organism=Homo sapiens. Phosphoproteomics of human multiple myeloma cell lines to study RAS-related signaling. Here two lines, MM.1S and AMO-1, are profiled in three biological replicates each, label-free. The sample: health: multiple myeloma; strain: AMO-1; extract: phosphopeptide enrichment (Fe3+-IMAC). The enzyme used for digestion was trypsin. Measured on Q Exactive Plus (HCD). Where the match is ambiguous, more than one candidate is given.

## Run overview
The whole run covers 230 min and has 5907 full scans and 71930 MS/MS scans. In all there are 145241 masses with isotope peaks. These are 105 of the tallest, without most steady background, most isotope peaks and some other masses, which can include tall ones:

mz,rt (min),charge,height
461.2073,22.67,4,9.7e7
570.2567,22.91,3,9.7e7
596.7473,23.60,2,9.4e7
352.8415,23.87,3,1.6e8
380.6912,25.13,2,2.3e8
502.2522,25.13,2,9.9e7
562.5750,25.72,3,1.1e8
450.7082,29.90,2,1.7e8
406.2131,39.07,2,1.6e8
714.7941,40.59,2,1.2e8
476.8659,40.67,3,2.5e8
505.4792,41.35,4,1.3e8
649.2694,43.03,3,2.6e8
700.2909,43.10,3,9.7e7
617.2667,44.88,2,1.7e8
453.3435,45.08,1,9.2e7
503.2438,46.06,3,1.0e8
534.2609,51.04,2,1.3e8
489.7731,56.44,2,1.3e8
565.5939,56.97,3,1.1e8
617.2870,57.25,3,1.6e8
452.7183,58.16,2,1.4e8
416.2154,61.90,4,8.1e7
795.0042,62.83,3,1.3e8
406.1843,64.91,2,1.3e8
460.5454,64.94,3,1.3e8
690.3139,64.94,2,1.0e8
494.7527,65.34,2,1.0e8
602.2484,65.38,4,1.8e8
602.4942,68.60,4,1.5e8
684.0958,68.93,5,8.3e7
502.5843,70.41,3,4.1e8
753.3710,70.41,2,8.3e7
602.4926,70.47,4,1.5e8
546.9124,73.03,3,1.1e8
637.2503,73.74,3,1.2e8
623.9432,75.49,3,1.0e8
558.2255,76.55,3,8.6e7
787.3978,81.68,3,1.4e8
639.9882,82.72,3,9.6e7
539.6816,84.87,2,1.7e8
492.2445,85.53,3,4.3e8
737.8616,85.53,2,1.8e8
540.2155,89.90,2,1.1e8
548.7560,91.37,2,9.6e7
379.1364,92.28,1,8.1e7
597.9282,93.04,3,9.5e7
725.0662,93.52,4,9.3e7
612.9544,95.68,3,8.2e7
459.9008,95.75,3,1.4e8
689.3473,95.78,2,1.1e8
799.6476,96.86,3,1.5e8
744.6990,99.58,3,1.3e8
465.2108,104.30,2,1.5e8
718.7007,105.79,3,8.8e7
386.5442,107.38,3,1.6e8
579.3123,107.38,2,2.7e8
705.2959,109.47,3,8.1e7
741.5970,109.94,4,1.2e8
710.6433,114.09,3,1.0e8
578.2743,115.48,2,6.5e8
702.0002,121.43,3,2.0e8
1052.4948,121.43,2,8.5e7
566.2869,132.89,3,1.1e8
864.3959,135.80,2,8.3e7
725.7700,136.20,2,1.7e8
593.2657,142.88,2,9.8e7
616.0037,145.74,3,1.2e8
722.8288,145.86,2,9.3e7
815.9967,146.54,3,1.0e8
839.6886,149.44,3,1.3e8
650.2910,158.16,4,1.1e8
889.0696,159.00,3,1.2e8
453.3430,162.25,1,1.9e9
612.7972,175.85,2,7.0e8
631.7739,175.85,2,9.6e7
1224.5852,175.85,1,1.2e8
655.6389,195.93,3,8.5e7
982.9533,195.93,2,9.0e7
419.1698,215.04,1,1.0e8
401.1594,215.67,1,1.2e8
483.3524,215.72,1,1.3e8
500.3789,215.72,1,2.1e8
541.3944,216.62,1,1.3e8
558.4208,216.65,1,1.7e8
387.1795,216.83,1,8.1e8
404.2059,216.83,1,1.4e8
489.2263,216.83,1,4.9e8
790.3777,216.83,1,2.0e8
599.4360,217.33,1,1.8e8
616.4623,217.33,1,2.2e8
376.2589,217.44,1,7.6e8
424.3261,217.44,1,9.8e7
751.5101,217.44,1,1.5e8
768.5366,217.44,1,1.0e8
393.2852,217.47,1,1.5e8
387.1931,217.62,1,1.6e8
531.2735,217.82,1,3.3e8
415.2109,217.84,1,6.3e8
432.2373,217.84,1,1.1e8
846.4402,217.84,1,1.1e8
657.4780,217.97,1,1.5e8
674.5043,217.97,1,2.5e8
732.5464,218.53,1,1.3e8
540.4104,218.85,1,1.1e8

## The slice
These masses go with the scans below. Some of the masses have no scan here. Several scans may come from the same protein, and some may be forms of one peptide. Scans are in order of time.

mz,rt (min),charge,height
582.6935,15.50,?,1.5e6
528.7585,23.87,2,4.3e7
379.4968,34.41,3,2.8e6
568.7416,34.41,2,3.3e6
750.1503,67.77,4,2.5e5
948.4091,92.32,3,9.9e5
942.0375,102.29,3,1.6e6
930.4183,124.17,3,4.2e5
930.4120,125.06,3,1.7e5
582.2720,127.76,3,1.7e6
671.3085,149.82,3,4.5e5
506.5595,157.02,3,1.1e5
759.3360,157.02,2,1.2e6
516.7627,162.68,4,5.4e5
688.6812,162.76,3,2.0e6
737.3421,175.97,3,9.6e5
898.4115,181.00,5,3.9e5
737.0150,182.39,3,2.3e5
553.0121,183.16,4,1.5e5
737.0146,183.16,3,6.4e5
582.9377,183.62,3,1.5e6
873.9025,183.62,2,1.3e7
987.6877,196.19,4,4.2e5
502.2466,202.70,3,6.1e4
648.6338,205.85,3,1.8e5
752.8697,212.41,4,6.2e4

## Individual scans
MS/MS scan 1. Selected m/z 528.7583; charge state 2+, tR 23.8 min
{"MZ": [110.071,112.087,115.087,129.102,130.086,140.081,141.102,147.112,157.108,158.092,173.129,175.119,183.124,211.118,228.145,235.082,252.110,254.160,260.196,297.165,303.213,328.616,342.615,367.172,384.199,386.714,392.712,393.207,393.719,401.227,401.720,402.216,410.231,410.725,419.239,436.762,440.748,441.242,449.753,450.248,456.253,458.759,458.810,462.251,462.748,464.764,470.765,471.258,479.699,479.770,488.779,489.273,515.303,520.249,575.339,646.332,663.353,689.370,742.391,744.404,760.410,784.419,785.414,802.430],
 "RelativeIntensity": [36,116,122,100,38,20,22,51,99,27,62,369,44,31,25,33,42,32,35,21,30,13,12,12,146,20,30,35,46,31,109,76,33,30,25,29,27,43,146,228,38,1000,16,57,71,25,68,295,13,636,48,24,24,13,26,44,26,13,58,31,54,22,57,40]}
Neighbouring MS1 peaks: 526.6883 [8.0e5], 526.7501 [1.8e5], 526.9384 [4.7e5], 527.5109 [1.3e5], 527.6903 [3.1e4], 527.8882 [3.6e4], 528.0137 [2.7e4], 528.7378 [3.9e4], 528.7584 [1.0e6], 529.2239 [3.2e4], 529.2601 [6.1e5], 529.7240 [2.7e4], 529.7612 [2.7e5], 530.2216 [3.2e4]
Fragment ions:
ion	m/z
y1	175.119
y4	575.339
b2	228.145
y1-H2O	157.108
y1-NH3	158.092
y7-H3PO4	802.430
y7-H3PO4++	401.720
b2-NH3	211.118
b3-H3PO4	297.165
b4-H3PO4	384.199
b7-H3PO4	784.419
b7-H3PO4++	392.712
precursor-H3PO4++	479.770
precursor-NH3++	520.249
internal PFR	401.227
immonium R-NH3	112.087
Call: RAS(ph)SPFRR
Chance of being right: 0.75
Not ruled out: RASS(ph)PFRR, 0.20
From: Nucleolar and coiled-body phosphoprotein 1 (NOLC1, Q14978)

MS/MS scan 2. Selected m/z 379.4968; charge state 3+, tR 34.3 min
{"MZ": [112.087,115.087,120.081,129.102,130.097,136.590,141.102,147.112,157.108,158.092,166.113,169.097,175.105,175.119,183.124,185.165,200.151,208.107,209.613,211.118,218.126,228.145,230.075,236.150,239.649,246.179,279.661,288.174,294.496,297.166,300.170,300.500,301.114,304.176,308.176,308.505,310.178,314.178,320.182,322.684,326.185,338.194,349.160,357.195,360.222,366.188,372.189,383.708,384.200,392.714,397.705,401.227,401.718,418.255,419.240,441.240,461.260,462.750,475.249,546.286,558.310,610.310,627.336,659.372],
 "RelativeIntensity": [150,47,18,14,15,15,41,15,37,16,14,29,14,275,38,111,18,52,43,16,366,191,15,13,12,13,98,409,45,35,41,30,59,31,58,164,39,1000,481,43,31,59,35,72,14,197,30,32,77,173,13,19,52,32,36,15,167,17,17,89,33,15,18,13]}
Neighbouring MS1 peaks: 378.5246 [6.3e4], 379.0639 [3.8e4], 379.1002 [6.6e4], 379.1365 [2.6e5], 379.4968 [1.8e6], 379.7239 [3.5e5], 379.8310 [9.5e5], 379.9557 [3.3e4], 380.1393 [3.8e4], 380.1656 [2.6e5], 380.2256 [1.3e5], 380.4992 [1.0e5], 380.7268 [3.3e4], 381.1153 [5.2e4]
Fragment ions:
ion	m/z
y1	175.119
y2++	166.113
y3++	239.649
y4++	288.174
b2	228.145
y1-H2O	157.108
y1-NH3	158.092
y3-NH3	461.260
y4-NH3	558.310
y4-NH3++	279.661
y5-H3PO4++	322.684
b2-NH3	211.118
b3-H3PO4	297.166
a2	200.151
internal PFR	401.227
immonium R-NH3	112.087
immonium F	120.081
Call: RAS(ph)S(ph)PFRR
Chance of being right: 0.99
From: Nucleolar and coiled-body phosphoprotein 1 (NOLC1, Q14978)

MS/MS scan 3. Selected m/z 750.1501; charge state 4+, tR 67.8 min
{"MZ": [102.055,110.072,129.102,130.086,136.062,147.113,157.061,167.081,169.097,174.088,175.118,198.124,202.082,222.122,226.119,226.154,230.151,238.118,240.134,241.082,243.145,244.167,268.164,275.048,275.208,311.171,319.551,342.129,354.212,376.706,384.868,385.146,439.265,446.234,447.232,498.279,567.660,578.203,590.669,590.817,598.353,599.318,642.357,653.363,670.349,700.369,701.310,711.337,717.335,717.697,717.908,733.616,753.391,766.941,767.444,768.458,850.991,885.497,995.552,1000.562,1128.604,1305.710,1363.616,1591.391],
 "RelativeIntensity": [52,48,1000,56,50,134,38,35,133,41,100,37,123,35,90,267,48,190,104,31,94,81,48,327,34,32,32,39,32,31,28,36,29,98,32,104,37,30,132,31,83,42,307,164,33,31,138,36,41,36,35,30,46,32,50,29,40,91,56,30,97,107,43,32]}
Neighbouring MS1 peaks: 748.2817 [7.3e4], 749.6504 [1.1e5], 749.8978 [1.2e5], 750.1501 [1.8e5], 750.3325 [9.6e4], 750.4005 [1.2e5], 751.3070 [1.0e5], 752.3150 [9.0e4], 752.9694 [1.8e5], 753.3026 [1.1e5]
Fragment ions:
ion	m/z
y1	147.113
y5	446.234
y7	642.357
y10	995.552
y10++	498.279
y14	1305.710
y14++	653.363
y16++	766.941
y18++	850.991
y18+++	567.660
b2	202.082
b11	1128.604
y1-H2O	129.102
y1-NH3	130.086
y8-NH3	753.391
y19-H3PO4++	885.497
b4-H2O	385.146
b12-H3PO4++	599.318
b21-H3PO4++	1000.562
a2	174.088
internal PAA	240.134
internal PAV	268.164
internal PAAA	311.171
internal PKQ	354.212
internal PAVTTK	598.353
y16++ isotope	767.444
Call: NSSNKPAVTTKS(ph)PAVKPAAAPKQPVGGGQK as its M+2 isotope
Chance of being right: 0.85
From: Nucleolar and coiled-body phosphoprotein 1 (NOLC1, Q14978)

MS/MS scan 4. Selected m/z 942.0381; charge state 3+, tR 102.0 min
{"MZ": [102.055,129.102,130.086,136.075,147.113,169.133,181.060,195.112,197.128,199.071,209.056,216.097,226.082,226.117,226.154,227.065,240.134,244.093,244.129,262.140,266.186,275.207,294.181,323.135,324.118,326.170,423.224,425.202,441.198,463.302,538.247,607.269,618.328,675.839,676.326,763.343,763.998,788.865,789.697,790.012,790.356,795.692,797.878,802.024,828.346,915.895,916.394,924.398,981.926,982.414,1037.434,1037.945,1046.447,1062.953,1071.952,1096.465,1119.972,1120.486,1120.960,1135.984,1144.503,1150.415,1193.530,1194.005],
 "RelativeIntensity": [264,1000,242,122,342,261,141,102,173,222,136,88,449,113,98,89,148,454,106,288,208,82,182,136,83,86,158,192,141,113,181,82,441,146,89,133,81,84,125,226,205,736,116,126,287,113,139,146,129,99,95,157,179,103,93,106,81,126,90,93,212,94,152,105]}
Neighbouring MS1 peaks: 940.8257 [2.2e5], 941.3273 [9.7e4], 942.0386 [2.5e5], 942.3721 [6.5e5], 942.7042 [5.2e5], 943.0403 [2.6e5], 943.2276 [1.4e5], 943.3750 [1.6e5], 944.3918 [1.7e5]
Fragment ions:
ion	m/z
y1	147.113
y2	262.140
y3	425.202
y10++	618.328
y11++	675.839
y13++	797.878
b2	244.093
y1-H2O	129.102
y1-NH3	130.086
y2-H2O	244.129
y13-H2O++	788.865
b2-H2O	226.082
b2-NH3	227.065
b3-H2O	323.135
b3-NH3	324.118
a1	102.055
a2	216.097
internal PPV	294.181
internal PVE	326.170
internal PPVE	423.224
internal PVED	441.198
internal PPVED	538.247
immonium Y	136.075
Call: ENPPVEDS(ph)S(ph)DEDDKRNQGNLYDK
Chance of being right: 0.90
From: Dolichyl-diphosphooligosaccharide--protein glycosyltransferase subunit STT3B (STT3B, Q8TCJ2)

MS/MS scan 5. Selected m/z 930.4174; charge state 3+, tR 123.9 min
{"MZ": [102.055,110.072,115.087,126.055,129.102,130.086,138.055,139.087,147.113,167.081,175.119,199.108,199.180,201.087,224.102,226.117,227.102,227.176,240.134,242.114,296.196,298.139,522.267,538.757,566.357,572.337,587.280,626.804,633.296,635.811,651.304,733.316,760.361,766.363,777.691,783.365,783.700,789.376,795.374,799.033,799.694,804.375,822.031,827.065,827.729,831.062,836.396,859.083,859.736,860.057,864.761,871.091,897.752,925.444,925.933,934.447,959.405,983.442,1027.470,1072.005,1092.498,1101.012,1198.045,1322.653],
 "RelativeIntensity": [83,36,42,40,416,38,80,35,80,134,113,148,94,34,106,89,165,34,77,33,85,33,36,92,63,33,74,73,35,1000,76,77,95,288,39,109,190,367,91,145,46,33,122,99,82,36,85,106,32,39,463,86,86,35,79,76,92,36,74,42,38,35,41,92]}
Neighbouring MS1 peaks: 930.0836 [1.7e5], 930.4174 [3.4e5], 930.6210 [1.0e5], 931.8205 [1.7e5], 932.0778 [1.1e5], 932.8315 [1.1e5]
Fragment ions:
ion	m/z
y1	175.119
y4	522.267
y5	651.304
y9++	538.757
y10++	587.280
y11++	635.811
y17++	983.442
y22++	1198.045
b2	227.176
y5-H2O	633.296
y11-H2O++	626.804
y17-H3PO4++	934.447
y20-H3PO4++	1072.005
b3-H3PO4	296.196
a2	199.180
internal PGS-H2O	224.102
internal PGS	242.114
immonium E	102.055
Call: IIS(ph)PGSSTPSSTRS(ph)PPPGRDESYPR as its M+1 isotope
Chance of being right: 0.70
Not ruled out: IIS(ph)PGSSTPS(ph)STRSPPPGRDESYPR as its M+1 isotope, 0.05; IIS(ph)PGSSTPSS(ph)TRSPPPGRDESYPR as its M+1 isotope, 0.05
From: Regulation of nuclear pre-mRNA domain-containing protein 2 (RPRD2, Q5VT52)

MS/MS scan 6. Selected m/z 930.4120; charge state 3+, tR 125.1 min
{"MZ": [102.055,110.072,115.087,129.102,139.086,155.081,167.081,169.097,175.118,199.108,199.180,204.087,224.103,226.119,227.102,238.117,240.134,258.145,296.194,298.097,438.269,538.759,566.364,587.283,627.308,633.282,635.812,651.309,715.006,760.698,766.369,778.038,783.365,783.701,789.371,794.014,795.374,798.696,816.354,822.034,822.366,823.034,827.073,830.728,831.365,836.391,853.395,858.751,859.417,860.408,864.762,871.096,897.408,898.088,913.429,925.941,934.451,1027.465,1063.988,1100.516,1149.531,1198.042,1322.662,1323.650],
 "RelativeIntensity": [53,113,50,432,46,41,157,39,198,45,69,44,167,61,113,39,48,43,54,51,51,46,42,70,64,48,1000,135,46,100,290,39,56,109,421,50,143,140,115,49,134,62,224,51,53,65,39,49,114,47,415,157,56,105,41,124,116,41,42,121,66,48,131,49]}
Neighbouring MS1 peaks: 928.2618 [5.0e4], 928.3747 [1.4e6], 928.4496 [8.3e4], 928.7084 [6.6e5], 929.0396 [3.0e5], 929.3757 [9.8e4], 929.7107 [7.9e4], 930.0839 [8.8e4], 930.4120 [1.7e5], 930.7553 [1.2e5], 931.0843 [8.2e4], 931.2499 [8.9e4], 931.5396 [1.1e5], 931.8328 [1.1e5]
Fragment ions:
ion	m/z
y1	175.118
y5	651.309
y9++	538.759
y10++	587.283
y11++	635.812
y22++	1198.042
y17-H3PO4++	934.451
y21-H3PO4++	1100.516
b3-H3PO4	296.194
a2	199.180
immonium E	102.055
Call: IIS(ph)PGSSTPSSTRS(ph)PPPGRDESYPR as its M+1 isotope
Chance of being right: 0.65
Not ruled out: IIS(ph)PGSSTPS(ph)STRSPPPGRDESYPR as its M+1 isotope, 0.05; IIS(ph)PGSSTPSS(ph)TRSPPPGRDESYPR as its M+1 isotope, 0.05
From: Regulation of nuclear pre-mRNA domain-containing protein 2 (RPRD2, Q5VT52), if the peptide is right

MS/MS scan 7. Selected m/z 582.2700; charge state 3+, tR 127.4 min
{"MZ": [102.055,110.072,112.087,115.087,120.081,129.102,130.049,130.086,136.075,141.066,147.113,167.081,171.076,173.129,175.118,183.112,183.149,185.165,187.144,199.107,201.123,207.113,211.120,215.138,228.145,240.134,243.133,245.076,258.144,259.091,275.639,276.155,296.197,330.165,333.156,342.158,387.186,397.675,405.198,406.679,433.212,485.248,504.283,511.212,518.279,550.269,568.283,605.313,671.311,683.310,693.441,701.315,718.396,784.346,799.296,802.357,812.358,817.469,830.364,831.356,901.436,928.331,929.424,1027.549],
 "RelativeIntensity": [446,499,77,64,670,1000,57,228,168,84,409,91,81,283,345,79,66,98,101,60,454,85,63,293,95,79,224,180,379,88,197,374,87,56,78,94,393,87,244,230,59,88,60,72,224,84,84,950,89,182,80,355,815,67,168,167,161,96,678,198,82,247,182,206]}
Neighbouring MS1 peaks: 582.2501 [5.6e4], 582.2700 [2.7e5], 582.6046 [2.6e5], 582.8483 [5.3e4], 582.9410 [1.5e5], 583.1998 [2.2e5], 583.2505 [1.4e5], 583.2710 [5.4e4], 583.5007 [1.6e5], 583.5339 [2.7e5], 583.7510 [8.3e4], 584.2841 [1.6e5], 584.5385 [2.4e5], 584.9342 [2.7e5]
Fragment ions:
ion	m/z
y1	147.113
y2	276.155
y3	405.198
y4	518.279
y5	605.313
y6	718.396
y7	817.469
b2	228.145
b7	799.296
b8	928.331
y1-H2O	129.102
y1-NH3	130.086
y2-H2O	258.144
y3-H2O	387.186
b2-NH3	211.120
b5-H3PO4	485.248
b7-H3PO4	701.315
b8-H3PO4	830.364
b9-H3PO4	929.424
internal LS-CO	173.129
internal LS-H2O	183.112
internal LS	201.123
internal LE-CO	215.138
internal LE	243.133
internal DE	245.076
internal EE	259.091
internal SLE	330.165
immonium E	102.055
immonium R-NH3	112.087
Call: ARTS(ph)STDEVLSLEEK
Chance of being right: 0.35
Not ruled out: ARTSS(ph)TDEVLSLEEK, 0.35; ART(ph)SSTDEVLSLEEK, 0.20; ARTSST(ph)DEVLSLEEK, 0.10
From: Isoform E47 of Transcription factor E2-alpha (TCF3, P15923-2)

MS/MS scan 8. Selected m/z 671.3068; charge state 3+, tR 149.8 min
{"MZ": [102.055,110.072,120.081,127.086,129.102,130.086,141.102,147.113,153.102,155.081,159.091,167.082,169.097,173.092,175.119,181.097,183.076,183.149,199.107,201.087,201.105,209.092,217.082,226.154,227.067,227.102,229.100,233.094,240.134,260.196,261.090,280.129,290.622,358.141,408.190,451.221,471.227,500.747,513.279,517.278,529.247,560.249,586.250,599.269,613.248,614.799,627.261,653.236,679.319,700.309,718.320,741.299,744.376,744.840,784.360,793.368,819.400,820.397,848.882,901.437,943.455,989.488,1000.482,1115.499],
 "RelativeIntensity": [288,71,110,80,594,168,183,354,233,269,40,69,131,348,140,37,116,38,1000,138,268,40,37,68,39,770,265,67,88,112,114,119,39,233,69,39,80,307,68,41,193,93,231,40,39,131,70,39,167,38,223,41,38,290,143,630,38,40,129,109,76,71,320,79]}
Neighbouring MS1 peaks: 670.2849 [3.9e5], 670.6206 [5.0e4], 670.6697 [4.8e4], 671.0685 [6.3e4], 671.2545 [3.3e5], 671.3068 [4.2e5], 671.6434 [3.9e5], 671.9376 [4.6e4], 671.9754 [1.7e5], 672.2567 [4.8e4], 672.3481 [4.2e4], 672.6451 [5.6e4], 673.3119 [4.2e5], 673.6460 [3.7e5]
Fragment ions:
ion	m/z
y1	147.113
y2	260.196
y4	560.249
y6	718.320
y8	943.455
y9	1000.482
y9++	500.747
y10	1115.499
y11++	614.799
y12++	679.319
y13++	744.840
y14++	793.368
b2	201.087
y1-H2O	129.102
y1-NH3	130.086
y6-H2O	700.309
y14-H2O++	784.360
y15-H2O++	848.882
b2-H2O	183.076
b3-H2O	280.129
a1	102.055
a2	173.092
internal GP-CO	127.086
internal AP-CO	141.102
internal GP	155.081
internal AP	169.097
internal PE-CO	199.107
internal PM-CO	201.105
internal PE-H2O	209.092
internal PK	226.154
internal PE	227.102
internal PM	229.100
internal ME-CO	233.094
internal ME	261.090
internal EPM	358.141
internal PMEL	471.227
internal PMELD	586.250
Call: EAPEPMELDGPKGTGY(ph)IK
Chance of being right: 0.99
From: Signal transducer and activator of transcription 1-alpha/beta (STAT1, P42224)

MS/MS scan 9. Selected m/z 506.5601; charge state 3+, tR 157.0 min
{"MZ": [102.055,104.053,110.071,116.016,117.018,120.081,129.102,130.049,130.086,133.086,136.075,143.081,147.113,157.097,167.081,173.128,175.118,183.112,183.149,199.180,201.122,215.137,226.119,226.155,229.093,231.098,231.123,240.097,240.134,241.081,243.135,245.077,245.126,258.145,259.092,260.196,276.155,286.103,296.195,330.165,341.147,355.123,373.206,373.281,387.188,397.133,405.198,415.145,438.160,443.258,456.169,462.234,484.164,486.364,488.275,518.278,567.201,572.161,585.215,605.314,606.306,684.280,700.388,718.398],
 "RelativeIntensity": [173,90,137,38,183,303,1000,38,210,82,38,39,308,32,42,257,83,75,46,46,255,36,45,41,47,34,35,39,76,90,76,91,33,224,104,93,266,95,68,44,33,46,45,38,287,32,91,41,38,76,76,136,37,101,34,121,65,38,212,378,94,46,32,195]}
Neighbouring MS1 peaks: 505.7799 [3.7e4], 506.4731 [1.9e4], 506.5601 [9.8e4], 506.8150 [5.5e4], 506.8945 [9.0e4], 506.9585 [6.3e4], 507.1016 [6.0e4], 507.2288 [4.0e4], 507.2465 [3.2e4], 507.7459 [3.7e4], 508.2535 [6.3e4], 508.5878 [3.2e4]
Fragment ions:
ion	m/z
y1	147.113
y2	276.155
y3	405.198
y4	518.278
y5	605.314
y6	718.398
b5	572.161
y1-H2O	129.102
y1-NH3	130.086
y2-H2O	258.145
y3-H2O	387.188
y6-H2O	700.388
internal SLE	330.165
immonium E	102.055
Call: TSS(ph)TDEVLSLEEK
Chance of being right: 0.45
Not ruled out: TS(ph)STDEVLSLEEK, 0.30; TSST(ph)DEVLSLEEK, 0.15; T(ph)SSTDEVLSLEEK, 0.05
From: Isoform E47 of Transcription factor E2-alpha (TCF3, P15923-2)

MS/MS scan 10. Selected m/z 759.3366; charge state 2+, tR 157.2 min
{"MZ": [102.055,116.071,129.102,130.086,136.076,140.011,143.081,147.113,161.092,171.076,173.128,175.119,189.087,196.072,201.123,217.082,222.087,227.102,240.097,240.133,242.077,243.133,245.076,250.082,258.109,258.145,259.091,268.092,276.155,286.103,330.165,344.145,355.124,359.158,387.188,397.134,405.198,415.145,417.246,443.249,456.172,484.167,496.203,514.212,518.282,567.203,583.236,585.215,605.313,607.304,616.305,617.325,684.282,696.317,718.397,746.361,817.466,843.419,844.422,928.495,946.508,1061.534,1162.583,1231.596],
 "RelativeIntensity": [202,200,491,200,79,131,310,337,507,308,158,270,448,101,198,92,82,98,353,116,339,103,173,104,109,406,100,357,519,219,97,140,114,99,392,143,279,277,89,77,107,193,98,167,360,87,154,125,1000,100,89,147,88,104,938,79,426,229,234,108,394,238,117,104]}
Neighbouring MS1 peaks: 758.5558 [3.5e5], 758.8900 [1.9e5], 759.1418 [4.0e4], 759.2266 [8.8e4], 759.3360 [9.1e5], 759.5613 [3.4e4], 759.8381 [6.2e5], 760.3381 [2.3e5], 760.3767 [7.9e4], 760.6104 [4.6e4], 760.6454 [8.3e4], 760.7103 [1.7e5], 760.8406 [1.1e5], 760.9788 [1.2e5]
Fragment ions:
ion	m/z
y1	147.113
y2	276.155
y3	405.198
y4	518.282
y5	605.313
y6	718.397
y7	817.466
y8	946.508
y9	1061.534
y10	1162.583
b2	189.087
y1-H2O	129.102
y1-NH3	130.086
y2-H2O	258.145
y3-H2O	387.188
y8-H2O	928.495
y11-H3PO4	1231.596
y11-H3PO4++	616.305
b2-H2O	171.076
b3-H3PO4	258.109
b4-H3PO4	359.158
a2	161.092
internal LS-CO	173.128
internal LS	201.123
internal TD	217.082
internal LE	243.133
internal DE	245.076
internal EE	259.091
internal SLE	330.165
internal DEV	344.145
internal LSLE	443.249
immonium E	102.055
Call: TSS(ph)TDEVLSLEEK
Chance of being right: 0.95
From: Isoform E47 of Transcription factor E2-alpha (TCF3, P15923-2)

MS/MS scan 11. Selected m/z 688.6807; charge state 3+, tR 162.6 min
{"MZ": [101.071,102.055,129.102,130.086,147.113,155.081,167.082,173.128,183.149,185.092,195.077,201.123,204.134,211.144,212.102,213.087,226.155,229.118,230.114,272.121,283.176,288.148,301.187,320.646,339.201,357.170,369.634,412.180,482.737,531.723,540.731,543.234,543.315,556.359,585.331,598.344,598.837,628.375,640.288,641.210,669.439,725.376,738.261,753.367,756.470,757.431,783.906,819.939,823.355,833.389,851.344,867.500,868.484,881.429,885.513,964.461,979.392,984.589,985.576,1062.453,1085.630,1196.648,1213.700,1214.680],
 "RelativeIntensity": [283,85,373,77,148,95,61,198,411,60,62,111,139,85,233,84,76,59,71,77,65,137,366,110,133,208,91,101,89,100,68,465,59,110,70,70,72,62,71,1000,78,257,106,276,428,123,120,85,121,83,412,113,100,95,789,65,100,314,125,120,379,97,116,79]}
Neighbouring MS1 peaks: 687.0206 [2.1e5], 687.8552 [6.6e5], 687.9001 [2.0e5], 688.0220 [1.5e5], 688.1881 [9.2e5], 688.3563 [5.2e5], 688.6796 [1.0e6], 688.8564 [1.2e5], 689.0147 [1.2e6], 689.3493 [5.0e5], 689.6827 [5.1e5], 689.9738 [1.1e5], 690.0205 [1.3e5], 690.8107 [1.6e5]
Fragment ions:
ion	m/z
y1	147.113
y2	204.134
y3	301.187
y5	556.359
y6	669.439
y7	756.470
y8	885.513
y9	984.589
y10	1085.630
y10++	543.315
b2	288.148
b5	641.210
b6	738.261
b6++	369.634
b7	851.344
b9++	540.731
y1-H2O	129.102
y1-NH3	130.086
y3-H2O	283.176
y8-H2O	867.500
y8-NH3	868.484
y11-H2O++	598.344
y11-NH3++	598.837
b3-H3PO4	357.170
b5-H3PO4	543.234
b5-H3PO4++	272.121
b6-H3PO4	640.288
b6-H3PO4++	320.646
b7-H3PO4	753.367
b8-H3PO4	881.429
b9-H2O	1062.453
b9-H2O++	531.723
b14-H3PO4++	783.906
a7	823.355
internal PG	155.081
internal TV-CO	173.128
internal PI-CO	183.149
internal TV	201.123
internal PI	211.144
internal QT-H2O	212.102
internal VE	229.118
internal QT	230.114
internal PIQ	339.201
immonium Q	101.071
immonium E	102.055
Call: RMS(ph)GEPIQTVESIRVPGK
Chance of being right: 0.99
From: Regulation of nuclear pre-mRNA domain-containing protein 2 (RPRD2, Q5VT52)

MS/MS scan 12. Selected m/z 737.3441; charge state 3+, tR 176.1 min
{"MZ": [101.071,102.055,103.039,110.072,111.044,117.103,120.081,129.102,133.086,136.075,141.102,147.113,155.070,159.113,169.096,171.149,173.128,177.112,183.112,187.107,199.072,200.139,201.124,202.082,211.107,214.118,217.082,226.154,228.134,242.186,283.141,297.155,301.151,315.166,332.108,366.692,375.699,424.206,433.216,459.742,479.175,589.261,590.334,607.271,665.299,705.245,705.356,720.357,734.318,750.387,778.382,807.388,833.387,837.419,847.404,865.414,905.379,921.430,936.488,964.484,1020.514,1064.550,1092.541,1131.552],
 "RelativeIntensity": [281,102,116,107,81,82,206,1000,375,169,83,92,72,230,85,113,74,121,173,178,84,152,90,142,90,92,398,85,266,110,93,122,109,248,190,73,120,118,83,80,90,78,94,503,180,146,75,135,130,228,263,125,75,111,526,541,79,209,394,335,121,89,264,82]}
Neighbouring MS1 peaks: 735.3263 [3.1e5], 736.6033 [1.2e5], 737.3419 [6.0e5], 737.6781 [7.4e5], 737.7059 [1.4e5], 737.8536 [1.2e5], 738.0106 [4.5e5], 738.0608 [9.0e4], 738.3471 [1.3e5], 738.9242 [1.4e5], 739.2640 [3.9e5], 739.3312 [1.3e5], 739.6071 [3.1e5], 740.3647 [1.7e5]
Fragment ions:
ion	m/z
y5	705.245
b7	665.299
b8	778.382
b9	865.414
b10	964.484
b11	1092.541
y2-H3PO4	217.082
y3-H3PO4	332.108
y4-H3PO4	479.175
y5-H3PO4	607.271
y6-H3PO4	720.357
y7-H3PO4	807.388
y8-H3PO4	921.430
b9-H2O	847.404
b9-H2O++	424.206
a8	750.387
a9	837.419
a10	936.488
a11	1064.550
internal SV-CO	159.113
internal SV-H2O	169.096
internal SI-CO	173.128
internal SI-H2O	183.112
internal SV	187.107
internal VQ-CO	200.139
internal SI	201.124
internal NS	202.082
internal VN	214.118
internal VQ	228.134
internal IK	242.186
internal VNS-H2O	283.141
internal SVQ-H2O	297.155
internal VNS	301.151
internal SVQ	315.166
immonium Q	101.071
immonium E	102.055
immonium F	120.081
immonium Y	136.075
Call: GSYRGGSISVQVNSIKFDS(ph)E
Chance of being right: 0.99
From: Nucleolar and coiled-body phosphoprotein 1 (NOLC1, Q14978)

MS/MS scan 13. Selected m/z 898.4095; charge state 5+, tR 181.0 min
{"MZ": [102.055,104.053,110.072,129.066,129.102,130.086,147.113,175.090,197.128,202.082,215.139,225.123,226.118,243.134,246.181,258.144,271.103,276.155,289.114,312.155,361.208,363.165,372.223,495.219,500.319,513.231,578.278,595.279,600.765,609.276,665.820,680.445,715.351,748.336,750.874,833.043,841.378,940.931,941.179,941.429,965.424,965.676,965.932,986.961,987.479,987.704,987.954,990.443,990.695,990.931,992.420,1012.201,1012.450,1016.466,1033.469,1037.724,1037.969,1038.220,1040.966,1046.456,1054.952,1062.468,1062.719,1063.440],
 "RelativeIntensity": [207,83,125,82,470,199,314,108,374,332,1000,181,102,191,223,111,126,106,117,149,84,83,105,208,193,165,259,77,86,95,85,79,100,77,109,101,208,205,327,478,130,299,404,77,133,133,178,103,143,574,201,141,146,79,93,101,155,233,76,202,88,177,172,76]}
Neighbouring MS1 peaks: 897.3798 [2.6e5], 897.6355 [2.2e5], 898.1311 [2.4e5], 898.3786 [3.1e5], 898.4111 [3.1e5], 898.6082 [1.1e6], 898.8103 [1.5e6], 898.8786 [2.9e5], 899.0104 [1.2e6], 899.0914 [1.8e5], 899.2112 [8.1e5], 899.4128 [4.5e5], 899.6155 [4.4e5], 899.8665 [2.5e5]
Fragment ions:
ion	m/z
y1	147.113
y2	276.155
y5	578.278
y15++	841.378
y18++	990.931
y19++	1054.952
y22+++	833.043
b2	243.134
y1-H2O	129.102
y1-NH3	130.086
y2-H2O	258.144
y19-NH3++	1046.456
b2-H2O	225.123
b3-H2O	312.155
b5-H2O	513.231
a1	102.055
a2	215.139
internal SNS-H2O	271.103
internal SNS	289.114
immonium M	104.053
Call: ELSNSVSTYRPFGLGSES(ph)PYKQPSDGMERPSSLMDSSQEK
Chance of being right: 0.20
Not ruled out: ELS(ph)NSVSTYRPFGLGSESPYKQPSDGMERPSSLMDSSQEK, 0.10; ELSNS(ph)VSTYRPFGLGSESPYKQPSDGMERPSSLMDSSQEK, 0.05; ELSNSVSTY(ph)RPFGLGSESPYKQPSDGMERPSSLMDSSQEK, 0.05
From: Regulation of nuclear pre-mRNA domain-containing protein 2 (RPRD2, Q5VT52), if the peptide is right

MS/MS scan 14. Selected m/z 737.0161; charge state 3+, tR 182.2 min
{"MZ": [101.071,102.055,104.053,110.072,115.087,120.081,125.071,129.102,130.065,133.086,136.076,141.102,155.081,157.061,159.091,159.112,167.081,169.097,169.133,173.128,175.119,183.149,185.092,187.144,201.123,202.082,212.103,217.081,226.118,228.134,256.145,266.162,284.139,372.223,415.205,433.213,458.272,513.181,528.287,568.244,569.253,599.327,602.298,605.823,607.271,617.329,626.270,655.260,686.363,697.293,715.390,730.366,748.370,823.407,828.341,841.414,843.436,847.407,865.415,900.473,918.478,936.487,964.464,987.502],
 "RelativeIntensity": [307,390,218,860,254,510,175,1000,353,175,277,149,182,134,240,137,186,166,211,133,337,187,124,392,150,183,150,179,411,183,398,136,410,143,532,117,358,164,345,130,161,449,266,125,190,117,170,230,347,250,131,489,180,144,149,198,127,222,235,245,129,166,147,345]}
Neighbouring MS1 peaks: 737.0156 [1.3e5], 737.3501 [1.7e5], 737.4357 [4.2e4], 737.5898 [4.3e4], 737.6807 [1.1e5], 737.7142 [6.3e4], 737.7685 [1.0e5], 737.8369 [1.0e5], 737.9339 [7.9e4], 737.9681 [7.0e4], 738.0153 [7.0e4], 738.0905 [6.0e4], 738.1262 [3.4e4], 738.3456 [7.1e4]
Fragment ions:
ion	m/z
y1	175.119
y4	513.181
y5	626.270
y6	697.293
y7	828.341
b2	266.162
b8	841.414
y4-H3PO4	415.205
y5-H3PO4	528.287
y6-H3PO4	599.327
y7-H3PO4	730.366
y9-H3PO4	900.473
y10-H3PO4	987.502
b2-NH3++	125.071
b4-NH3++	212.103
b8-H2O	823.407
immonium M	104.053
immonium H	110.072
immonium W	159.091
Call: HKSSLNSSPWSGLMALGNS(ph)R
Chance of being right: 0.98
From: Dolichyl-diphosphooligosaccharide--protein glycosyltransferase subunit STT3B (STT3B, Q8TCJ2)

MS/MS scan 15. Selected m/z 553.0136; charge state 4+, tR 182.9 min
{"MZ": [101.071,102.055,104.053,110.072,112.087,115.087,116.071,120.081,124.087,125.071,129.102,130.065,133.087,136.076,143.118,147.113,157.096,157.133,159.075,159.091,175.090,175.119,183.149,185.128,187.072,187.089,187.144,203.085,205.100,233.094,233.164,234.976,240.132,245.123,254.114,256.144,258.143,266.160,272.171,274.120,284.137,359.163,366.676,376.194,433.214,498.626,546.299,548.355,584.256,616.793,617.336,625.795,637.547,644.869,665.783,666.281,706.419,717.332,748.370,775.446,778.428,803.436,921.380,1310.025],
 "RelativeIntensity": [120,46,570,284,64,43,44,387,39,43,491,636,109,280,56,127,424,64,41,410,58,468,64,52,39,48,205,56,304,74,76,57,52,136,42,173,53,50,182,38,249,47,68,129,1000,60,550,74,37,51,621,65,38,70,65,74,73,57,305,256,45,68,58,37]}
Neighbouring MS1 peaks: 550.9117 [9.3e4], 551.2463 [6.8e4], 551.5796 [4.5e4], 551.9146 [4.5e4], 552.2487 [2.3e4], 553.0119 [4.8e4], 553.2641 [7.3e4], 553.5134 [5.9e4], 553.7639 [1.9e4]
Fragment ions:
ion	m/z
y1	175.119
y3	376.194
y4	433.214
y5	546.299
y6	617.336
y7	748.370
b2	266.160
b8	921.380
y2-NH3	245.123
y3-NH3	359.163
b2-NH3++	125.071
b12-H3PO4++	625.795
b12-H2O++	665.783
internal AL-CO	157.133
internal MA-CO	175.090
internal AL	185.128
internal MA	203.085
internal SGL-H2O	240.132
internal PW-CO	256.144
internal SGL	258.143
internal WS	274.120
internal PW	284.137
immonium M	104.053
immonium H	110.072
immonium R-NH3	112.087
immonium W	159.091
b12-H2O++ isotope	666.281
Call: HKSSLNSS(ph)PWSGLMALGNSR
Chance of being right: 0.35
Not ruled out: HKS(ph)SLNSSPWSGLMALGNSR, 0.20; HKSS(ph)LNSSPWSGLMALGNSR, 0.20; HKSSLNS(ph)SPWSGLMALGNSR, 0.15
From: Dolichyl-diphosphooligosaccharide--protein glycosyltransferase subunit STT3B (STT3B, Q8TCJ2)

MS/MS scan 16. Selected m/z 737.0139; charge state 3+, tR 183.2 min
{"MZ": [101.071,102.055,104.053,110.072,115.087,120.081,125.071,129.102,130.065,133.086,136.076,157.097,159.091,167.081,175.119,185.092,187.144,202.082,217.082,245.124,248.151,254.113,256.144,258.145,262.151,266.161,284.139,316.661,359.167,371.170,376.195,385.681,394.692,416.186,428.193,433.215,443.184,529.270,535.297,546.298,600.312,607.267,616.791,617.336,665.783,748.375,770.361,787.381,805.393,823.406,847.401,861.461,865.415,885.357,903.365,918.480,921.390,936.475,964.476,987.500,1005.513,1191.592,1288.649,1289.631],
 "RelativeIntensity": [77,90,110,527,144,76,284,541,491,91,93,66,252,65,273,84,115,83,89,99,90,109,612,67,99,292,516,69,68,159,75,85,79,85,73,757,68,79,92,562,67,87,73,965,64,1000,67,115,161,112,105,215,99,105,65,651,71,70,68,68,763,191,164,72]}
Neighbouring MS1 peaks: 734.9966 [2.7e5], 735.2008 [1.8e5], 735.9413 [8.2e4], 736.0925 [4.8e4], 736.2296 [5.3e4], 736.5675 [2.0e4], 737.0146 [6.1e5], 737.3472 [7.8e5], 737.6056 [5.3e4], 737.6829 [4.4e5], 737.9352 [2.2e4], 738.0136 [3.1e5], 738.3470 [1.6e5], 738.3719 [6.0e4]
Fragment ions:
ion	m/z
y1	175.119
y2	262.151
y3	376.195
y4	433.215
y5	546.298
y6	617.336
y7	748.375
y8	861.461
y9	918.480
y10	1005.513
y11	1191.592
y12	1288.649
b2	266.161
b3++	217.082
y2-NH3	245.124
y3-NH3	359.167
y4-NH3	416.186
y5-NH3	529.270
y6-NH3	600.312
y10-H2O	987.500
b2-H2O	248.151
b2-NH3++	125.071
b5-H3PO4	535.297
b8-H3PO4	823.406
b8-H2O	903.365
b12-H2O++	665.783
internal SP-CO	157.097
internal SP-H2O	167.081
internal SP	185.092
internal NS	202.082
internal PW-CO	256.144
internal SGL	258.145
internal PW	284.139
internal SPW	371.170
internal PWSG	428.193
immonium M	104.053
immonium H	110.072
immonium W	159.091
Call: HKS(ph)SLNSSPWSGLMALGNSR
Chance of being right: 0.35
Not ruled out: HKSS(ph)LNSSPWSGLMALGNSR, 0.30; HKSSLNSS(ph)PWSGLMALGNSR, 0.25; HKSSLNS(ph)SPWSGLMALGNSR, 0.10
From: Dolichyl-diphosphooligosaccharide--protein glycosyltransferase subunit STT3B (STT3B, Q8TCJ2)

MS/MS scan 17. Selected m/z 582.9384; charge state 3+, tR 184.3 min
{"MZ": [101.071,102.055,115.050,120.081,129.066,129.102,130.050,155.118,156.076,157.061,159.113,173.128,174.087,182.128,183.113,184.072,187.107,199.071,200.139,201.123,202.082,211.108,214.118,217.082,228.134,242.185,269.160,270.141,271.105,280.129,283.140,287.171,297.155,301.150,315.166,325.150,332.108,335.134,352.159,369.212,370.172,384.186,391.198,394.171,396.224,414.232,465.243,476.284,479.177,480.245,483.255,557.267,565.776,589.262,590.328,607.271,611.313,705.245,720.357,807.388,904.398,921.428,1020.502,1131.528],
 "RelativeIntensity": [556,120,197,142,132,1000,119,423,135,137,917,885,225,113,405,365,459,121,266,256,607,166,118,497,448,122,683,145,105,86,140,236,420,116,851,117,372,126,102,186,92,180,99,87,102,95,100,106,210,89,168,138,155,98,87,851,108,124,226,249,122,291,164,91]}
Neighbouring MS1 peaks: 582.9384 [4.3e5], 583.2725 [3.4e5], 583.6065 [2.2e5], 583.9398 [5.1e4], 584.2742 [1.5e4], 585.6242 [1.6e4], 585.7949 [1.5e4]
Relative to scan 12, the neutral mass is about 463.22 Da lighter. The peaks in common include scan 12's y5. Moved by the same mass: scan 12's b7 to 202.082 (b3 here), b8 to 315.166 (b4 here).
Fragment ions:
ion	m/z
y5	705.245
b2	115.050
b3	202.082
b4	315.166
y1-H2O	130.050
y2-H3PO4	217.082
y3-H3PO4	332.108
y4-H3PO4	479.177
y5-H3PO4	607.271
y6-H3PO4	720.357
y7-H3PO4	807.388
y8-H3PO4	921.428
y9-H3PO4	1020.502
b3-H2O	184.072
b4-H2O	297.155
b5-H2O	384.186
b6-H2O	483.255
b7-H2O	611.313
a3	174.087
a4	287.171
internal VNS-H2O	283.140
internal VNS	301.150
internal KFD	391.198
internal SVQV	414.232
internal SIKF	476.284
immonium Q	101.071
immonium E	102.055
immonium F	120.081
Call: GGSISVQVNSIKFDS(ph)E
Chance of being right: 0.99
From: Nucleolar and coiled-body phosphoprotein 1 (NOLC1, Q14978)

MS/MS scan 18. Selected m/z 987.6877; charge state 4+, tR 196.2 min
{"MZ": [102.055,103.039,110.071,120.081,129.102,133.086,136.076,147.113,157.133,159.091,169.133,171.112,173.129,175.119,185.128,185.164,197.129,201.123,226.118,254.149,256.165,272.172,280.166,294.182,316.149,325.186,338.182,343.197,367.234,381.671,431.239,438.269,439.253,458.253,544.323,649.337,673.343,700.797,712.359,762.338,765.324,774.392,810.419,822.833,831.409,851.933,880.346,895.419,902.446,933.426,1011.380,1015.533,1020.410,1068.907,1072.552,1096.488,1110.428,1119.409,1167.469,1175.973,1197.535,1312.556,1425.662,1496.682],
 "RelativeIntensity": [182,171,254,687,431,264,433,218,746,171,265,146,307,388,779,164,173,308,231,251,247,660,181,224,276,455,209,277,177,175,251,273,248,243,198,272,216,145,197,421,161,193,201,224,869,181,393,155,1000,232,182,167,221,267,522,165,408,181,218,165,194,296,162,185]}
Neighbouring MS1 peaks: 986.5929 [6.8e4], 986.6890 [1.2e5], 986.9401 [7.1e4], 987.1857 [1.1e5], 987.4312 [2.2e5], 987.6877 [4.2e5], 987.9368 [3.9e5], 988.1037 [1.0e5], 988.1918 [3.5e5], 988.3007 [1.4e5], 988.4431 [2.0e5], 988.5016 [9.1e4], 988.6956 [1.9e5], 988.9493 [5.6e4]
Fragment ions:
ion	m/z
y1	175.119
y2	272.172
y3	458.253
y5	673.343
y6	774.392
y7	831.409
y8	902.446
y9	1015.533
y10	1072.552
y12++	649.337
b2	185.128
b3	256.165
b4	343.197
y14-H3PO4++	712.359
y16-H3PO4++	810.419
y23-NH3++	1197.535
b4-H2O	325.186
b5-H2O	438.269
a2	157.133
internal PV-CO	169.133
internal GL	171.112
internal SI-CO	173.129
internal PV	197.129
internal SI	201.123
internal PQ	226.118
internal PVG	254.149
immonium H	110.071
immonium F	120.081
immonium Y	136.076
immonium W	159.091
Call: ALASIYS(ph)PDHSSNNFSSSPSTPVGS(ph)PQGLAGTSQWPR
Chance of being right: 0.25
Not ruled out: ALASIYSPDHSSNNFSSS(ph)PSTPVGS(ph)PQGLAGTSQWPR, 0.15; ALASIYSPDHSSNNFSSSPST(ph)PVGS(ph)PQGLAGTSQWPR, 0.10; ALASIYSPDHS(ph)SNNFSSSPSTPVGS(ph)PQGLAGTSQWPR, 0.05
From: Isoform E47 of Transcription factor E2-alpha (TCF3, P15923-2) (or a close relative), if the peptide is right

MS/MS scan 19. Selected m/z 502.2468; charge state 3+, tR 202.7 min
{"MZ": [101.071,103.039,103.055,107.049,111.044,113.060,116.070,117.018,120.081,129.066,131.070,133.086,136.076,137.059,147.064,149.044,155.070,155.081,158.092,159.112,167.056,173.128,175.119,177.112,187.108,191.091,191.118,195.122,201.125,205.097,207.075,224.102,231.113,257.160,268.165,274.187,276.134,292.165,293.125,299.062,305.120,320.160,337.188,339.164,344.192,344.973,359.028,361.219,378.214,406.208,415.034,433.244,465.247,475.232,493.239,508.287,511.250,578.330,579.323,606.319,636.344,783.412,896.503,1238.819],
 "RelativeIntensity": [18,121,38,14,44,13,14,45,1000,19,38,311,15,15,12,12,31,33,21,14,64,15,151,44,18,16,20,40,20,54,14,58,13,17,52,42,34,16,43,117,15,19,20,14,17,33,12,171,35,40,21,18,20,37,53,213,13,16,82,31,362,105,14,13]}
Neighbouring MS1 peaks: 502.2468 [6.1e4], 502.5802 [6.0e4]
Fragment ions:
ion	m/z
y1	175.119
y2	274.187
y3	361.219
y4	508.287
y5	579.323
y6	636.344
y7	783.412
y8	896.503
b2	201.125
y1-NH3	158.092
y2-NH3	257.160
y3-NH3	344.192
b6-H3PO4	511.250
a2	173.128
internal GA-CO	101.071
internal GA	129.066
internal PG	155.081
internal SV-CO	159.112
internal SV	187.108
internal FG	205.097
internal PGL	268.165
internal FGA	276.134
immonium F	120.081
Call: LSSS(ph)PGLFGAFSVR
Chance of being right: 0.75
Not ruled out: LSS(ph)SPGLFGAFSVR, 0.20
From: Regulation of nuclear pre-mRNA domain-containing protein 2 (RPRD2, Q5VT52)

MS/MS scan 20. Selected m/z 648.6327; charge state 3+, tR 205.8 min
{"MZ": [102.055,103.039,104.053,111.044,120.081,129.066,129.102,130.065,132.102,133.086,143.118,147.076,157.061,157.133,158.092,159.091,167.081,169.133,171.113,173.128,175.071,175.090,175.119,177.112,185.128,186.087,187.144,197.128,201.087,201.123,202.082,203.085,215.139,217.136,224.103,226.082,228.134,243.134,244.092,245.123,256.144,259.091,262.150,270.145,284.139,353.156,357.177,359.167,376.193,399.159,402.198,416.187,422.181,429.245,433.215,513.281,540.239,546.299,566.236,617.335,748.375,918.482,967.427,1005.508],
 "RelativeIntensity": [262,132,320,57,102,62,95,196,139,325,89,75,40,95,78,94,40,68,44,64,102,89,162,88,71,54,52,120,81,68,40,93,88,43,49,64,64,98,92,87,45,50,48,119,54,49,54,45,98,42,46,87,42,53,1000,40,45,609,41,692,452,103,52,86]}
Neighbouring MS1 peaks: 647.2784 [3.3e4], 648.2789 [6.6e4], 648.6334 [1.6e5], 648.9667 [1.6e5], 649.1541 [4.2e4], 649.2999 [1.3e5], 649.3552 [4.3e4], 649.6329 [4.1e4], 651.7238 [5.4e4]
Fragment ions:
ion	m/z
y1	175.119
y2	262.150
y3	376.193
y4	433.215
y5	546.299
y6	617.335
y7	748.375
y9	918.482
y10	1005.508
b2	175.071
b4	402.198
y1-NH3	158.092
y2-NH3	245.123
y3-NH3	359.167
y4-NH3	416.187
b2-H2O	157.061
b3-H2O	270.145
a2	147.076
internal GL-CO	143.118
internal AL-CO	157.133
internal GL	171.113
internal SL-CO	173.128
internal MA-CO	175.090
internal AL	185.128
internal SL	201.123
internal NS	202.082
internal MA	203.085
internal LN	228.134
internal PW-CO	256.144
internal PW	284.139
immonium M	104.053
immonium W	159.091
Call: SSLNSS(ph)PWSGLMALGNSR
Chance of being right: 0.55
Not ruled out: SSLNS(ph)SPWSGLMALGNSR, 0.30
From: Dolichyl-diphosphooligosaccharide--protein glycosyltransferase subunit STT3B (STT3B, Q8TCJ2)

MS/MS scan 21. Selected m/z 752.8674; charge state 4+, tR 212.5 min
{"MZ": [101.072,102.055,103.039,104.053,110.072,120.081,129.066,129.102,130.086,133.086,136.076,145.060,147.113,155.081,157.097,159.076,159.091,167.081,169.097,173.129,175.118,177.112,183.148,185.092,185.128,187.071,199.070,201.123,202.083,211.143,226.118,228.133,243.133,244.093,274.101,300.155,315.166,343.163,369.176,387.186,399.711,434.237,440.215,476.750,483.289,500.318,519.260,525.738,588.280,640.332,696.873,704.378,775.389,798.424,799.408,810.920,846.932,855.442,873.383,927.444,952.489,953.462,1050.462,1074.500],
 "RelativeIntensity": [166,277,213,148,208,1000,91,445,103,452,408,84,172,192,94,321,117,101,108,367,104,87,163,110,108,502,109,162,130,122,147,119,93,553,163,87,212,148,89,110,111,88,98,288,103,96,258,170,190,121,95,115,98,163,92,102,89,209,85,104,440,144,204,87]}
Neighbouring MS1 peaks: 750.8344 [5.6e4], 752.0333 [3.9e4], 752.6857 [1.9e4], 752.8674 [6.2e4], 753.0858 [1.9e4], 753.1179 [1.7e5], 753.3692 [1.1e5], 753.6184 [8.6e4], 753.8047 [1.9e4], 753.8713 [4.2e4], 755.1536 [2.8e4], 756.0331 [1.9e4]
Fragment ions:
ion	m/z
y1	147.113
y5	519.260
y10	1050.462
y10++	525.738
b2	187.071
b3	244.093
b4	343.163
b9	799.408
b11	927.444
b12	1074.500
y1-H2O	129.102
y1-NH3	130.086
y6-H3PO4	588.280
y8-H3PO4	798.424
y8-H3PO4++	399.711
y9-H3PO4	855.442
y10-H3PO4	952.489
y10-H3PO4++	476.750
a2	159.076
a4	315.166
internal AG	129.066
internal SG	145.060
internal PG	155.081
internal GV	157.097
internal SP-H2O	167.081
internal LS-CO	173.129
internal PL-CO	183.148
internal SP	185.092
internal LA	185.128
internal LS	201.123
internal NS	202.083
internal PL	211.143
internal LN	228.133
internal EL	243.133
internal SGE	274.101
internal GEL	300.155
internal LSGE	387.186
immonium Q	101.072
immonium E	102.055
immonium M	104.053
immonium F	120.081
Call: DAGVGGLTQAGFLSGELALNSPGPLS(ph)PSGMK
Chance of being right: 0.90
From: Isoform E47 of Transcription factor E2-alpha (TCF3, P15923-2) (or a close relative)

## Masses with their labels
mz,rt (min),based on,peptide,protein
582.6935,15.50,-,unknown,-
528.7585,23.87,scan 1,RAS(ph)SPFRR (site uncertain),NOLC1
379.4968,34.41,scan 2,RAS(ph)S(ph)PFRR,NOLC1
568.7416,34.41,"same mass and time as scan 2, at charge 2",RAS(ph)S(ph)PFRR,NOLC1
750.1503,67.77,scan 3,NSSNKPAVTTKS(ph)PAVKPAAAPKQPVGGGQK as its M+2 isotope,NOLC1
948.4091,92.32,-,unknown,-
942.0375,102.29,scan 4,ENPPVEDS(ph)S(ph)DEDDKRNQGNLYDK,STT3B
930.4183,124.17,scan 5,IIS(ph)PGSSTPSSTRS(ph)PPPGRDESYPR as its M+1 isotope (site uncertain),RPRD2
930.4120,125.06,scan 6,IIS(ph)PGSSTPSSTRS(ph)PPPGRDESYPR as its M+1 isotope (uncertain),"RPRD2, if the peptide is right"
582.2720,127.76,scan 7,ARTS(ph)STDEVLSLEEK (site uncertain),TCF3
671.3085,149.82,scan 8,EAPEPMELDGPKGTGY(ph)IK,STAT1
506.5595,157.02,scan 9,TSS(ph)TDEVLSLEEK (site uncertain),TCF3
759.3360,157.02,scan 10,TSS(ph)TDEVLSLEEK,TCF3
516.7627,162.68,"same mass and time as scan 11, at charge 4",RMS(ph)GEPIQTVESIRVPGK,RPRD2
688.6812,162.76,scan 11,RMS(ph)GEPIQTVESIRVPGK,RPRD2
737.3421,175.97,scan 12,GSYRGGSISVQVNSIKFDS(ph)E,NOLC1
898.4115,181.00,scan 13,ELSNSVSTYRPFGLGSES(ph)PYKQPSDGMERPSSLMDSSQEK (only a guess),"RPRD2, if the peptide is right"
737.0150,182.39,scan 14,HKSSLNSSPWSGLMALGNS(ph)R,STT3B
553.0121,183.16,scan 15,HKSSLNSS(ph)PWSGLMALGNSR (site uncertain),STT3B
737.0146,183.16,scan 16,HKS(ph)SLNSSPWSGLMALGNSR (site uncertain),STT3B
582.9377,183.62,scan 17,GGSISVQVNSIKFDS(ph)E,NOLC1
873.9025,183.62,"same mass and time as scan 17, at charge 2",GGSISVQVNSIKFDS(ph)E,NOLC1
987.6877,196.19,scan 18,ALASIYS(ph)PDHSSNNFSSSPSTPVGS(ph)PQGLAGTSQWPR (only a guess),"TCF3 (or a close relative), if the peptide is right"
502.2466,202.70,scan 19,LSSS(ph)PGLFGAFSVR (site uncertain),RPRD2
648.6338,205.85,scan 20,SSLNSS(ph)PWSGLMALGNSR (site uncertain),STT3B
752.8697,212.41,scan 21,DAGVGGLTQAGFLSGELALNSPGPLS(ph)PSGMK,TCF3 (or a close relative)

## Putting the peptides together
- Scans 1, 2, 3, 12 and 17: 4 peptides of Nucleolar and coiled-body phosphoprotein 1 (NOLC1, Q14978). These scans cover residues 386-415, 620-627 and 680-699 of its 699 residues.
- Scans 4, 14, 15, 16 and 20: 3 peptides of Dolichyl-diphosphooligosaccharide--protein glycosyltransferase subunit STT3B (STT3B, Q8TCJ2). These scans cover residues 11-30 and 491-513 of its 826 residues.
- Scans 5, 11 and 19: 3 peptides of Regulation of nuclear pre-mRNA domain-containing protein 2 (RPRD2, Q5VT52). These scans cover residues 756-780, 906-919 and 1097-1114 of its 1461 residues. Scans 6 and 13 may belong here too.
- Scans 7, 9, 10 and 21: 3 peptides of Isoform E47 of Transcription factor E2-alpha (TCF3, P15923-2). These scans cover residues 114-144 and 526-540 of its 651 residues. 1 of the peptides could also come from a close relative. Scan 18 may belong here too.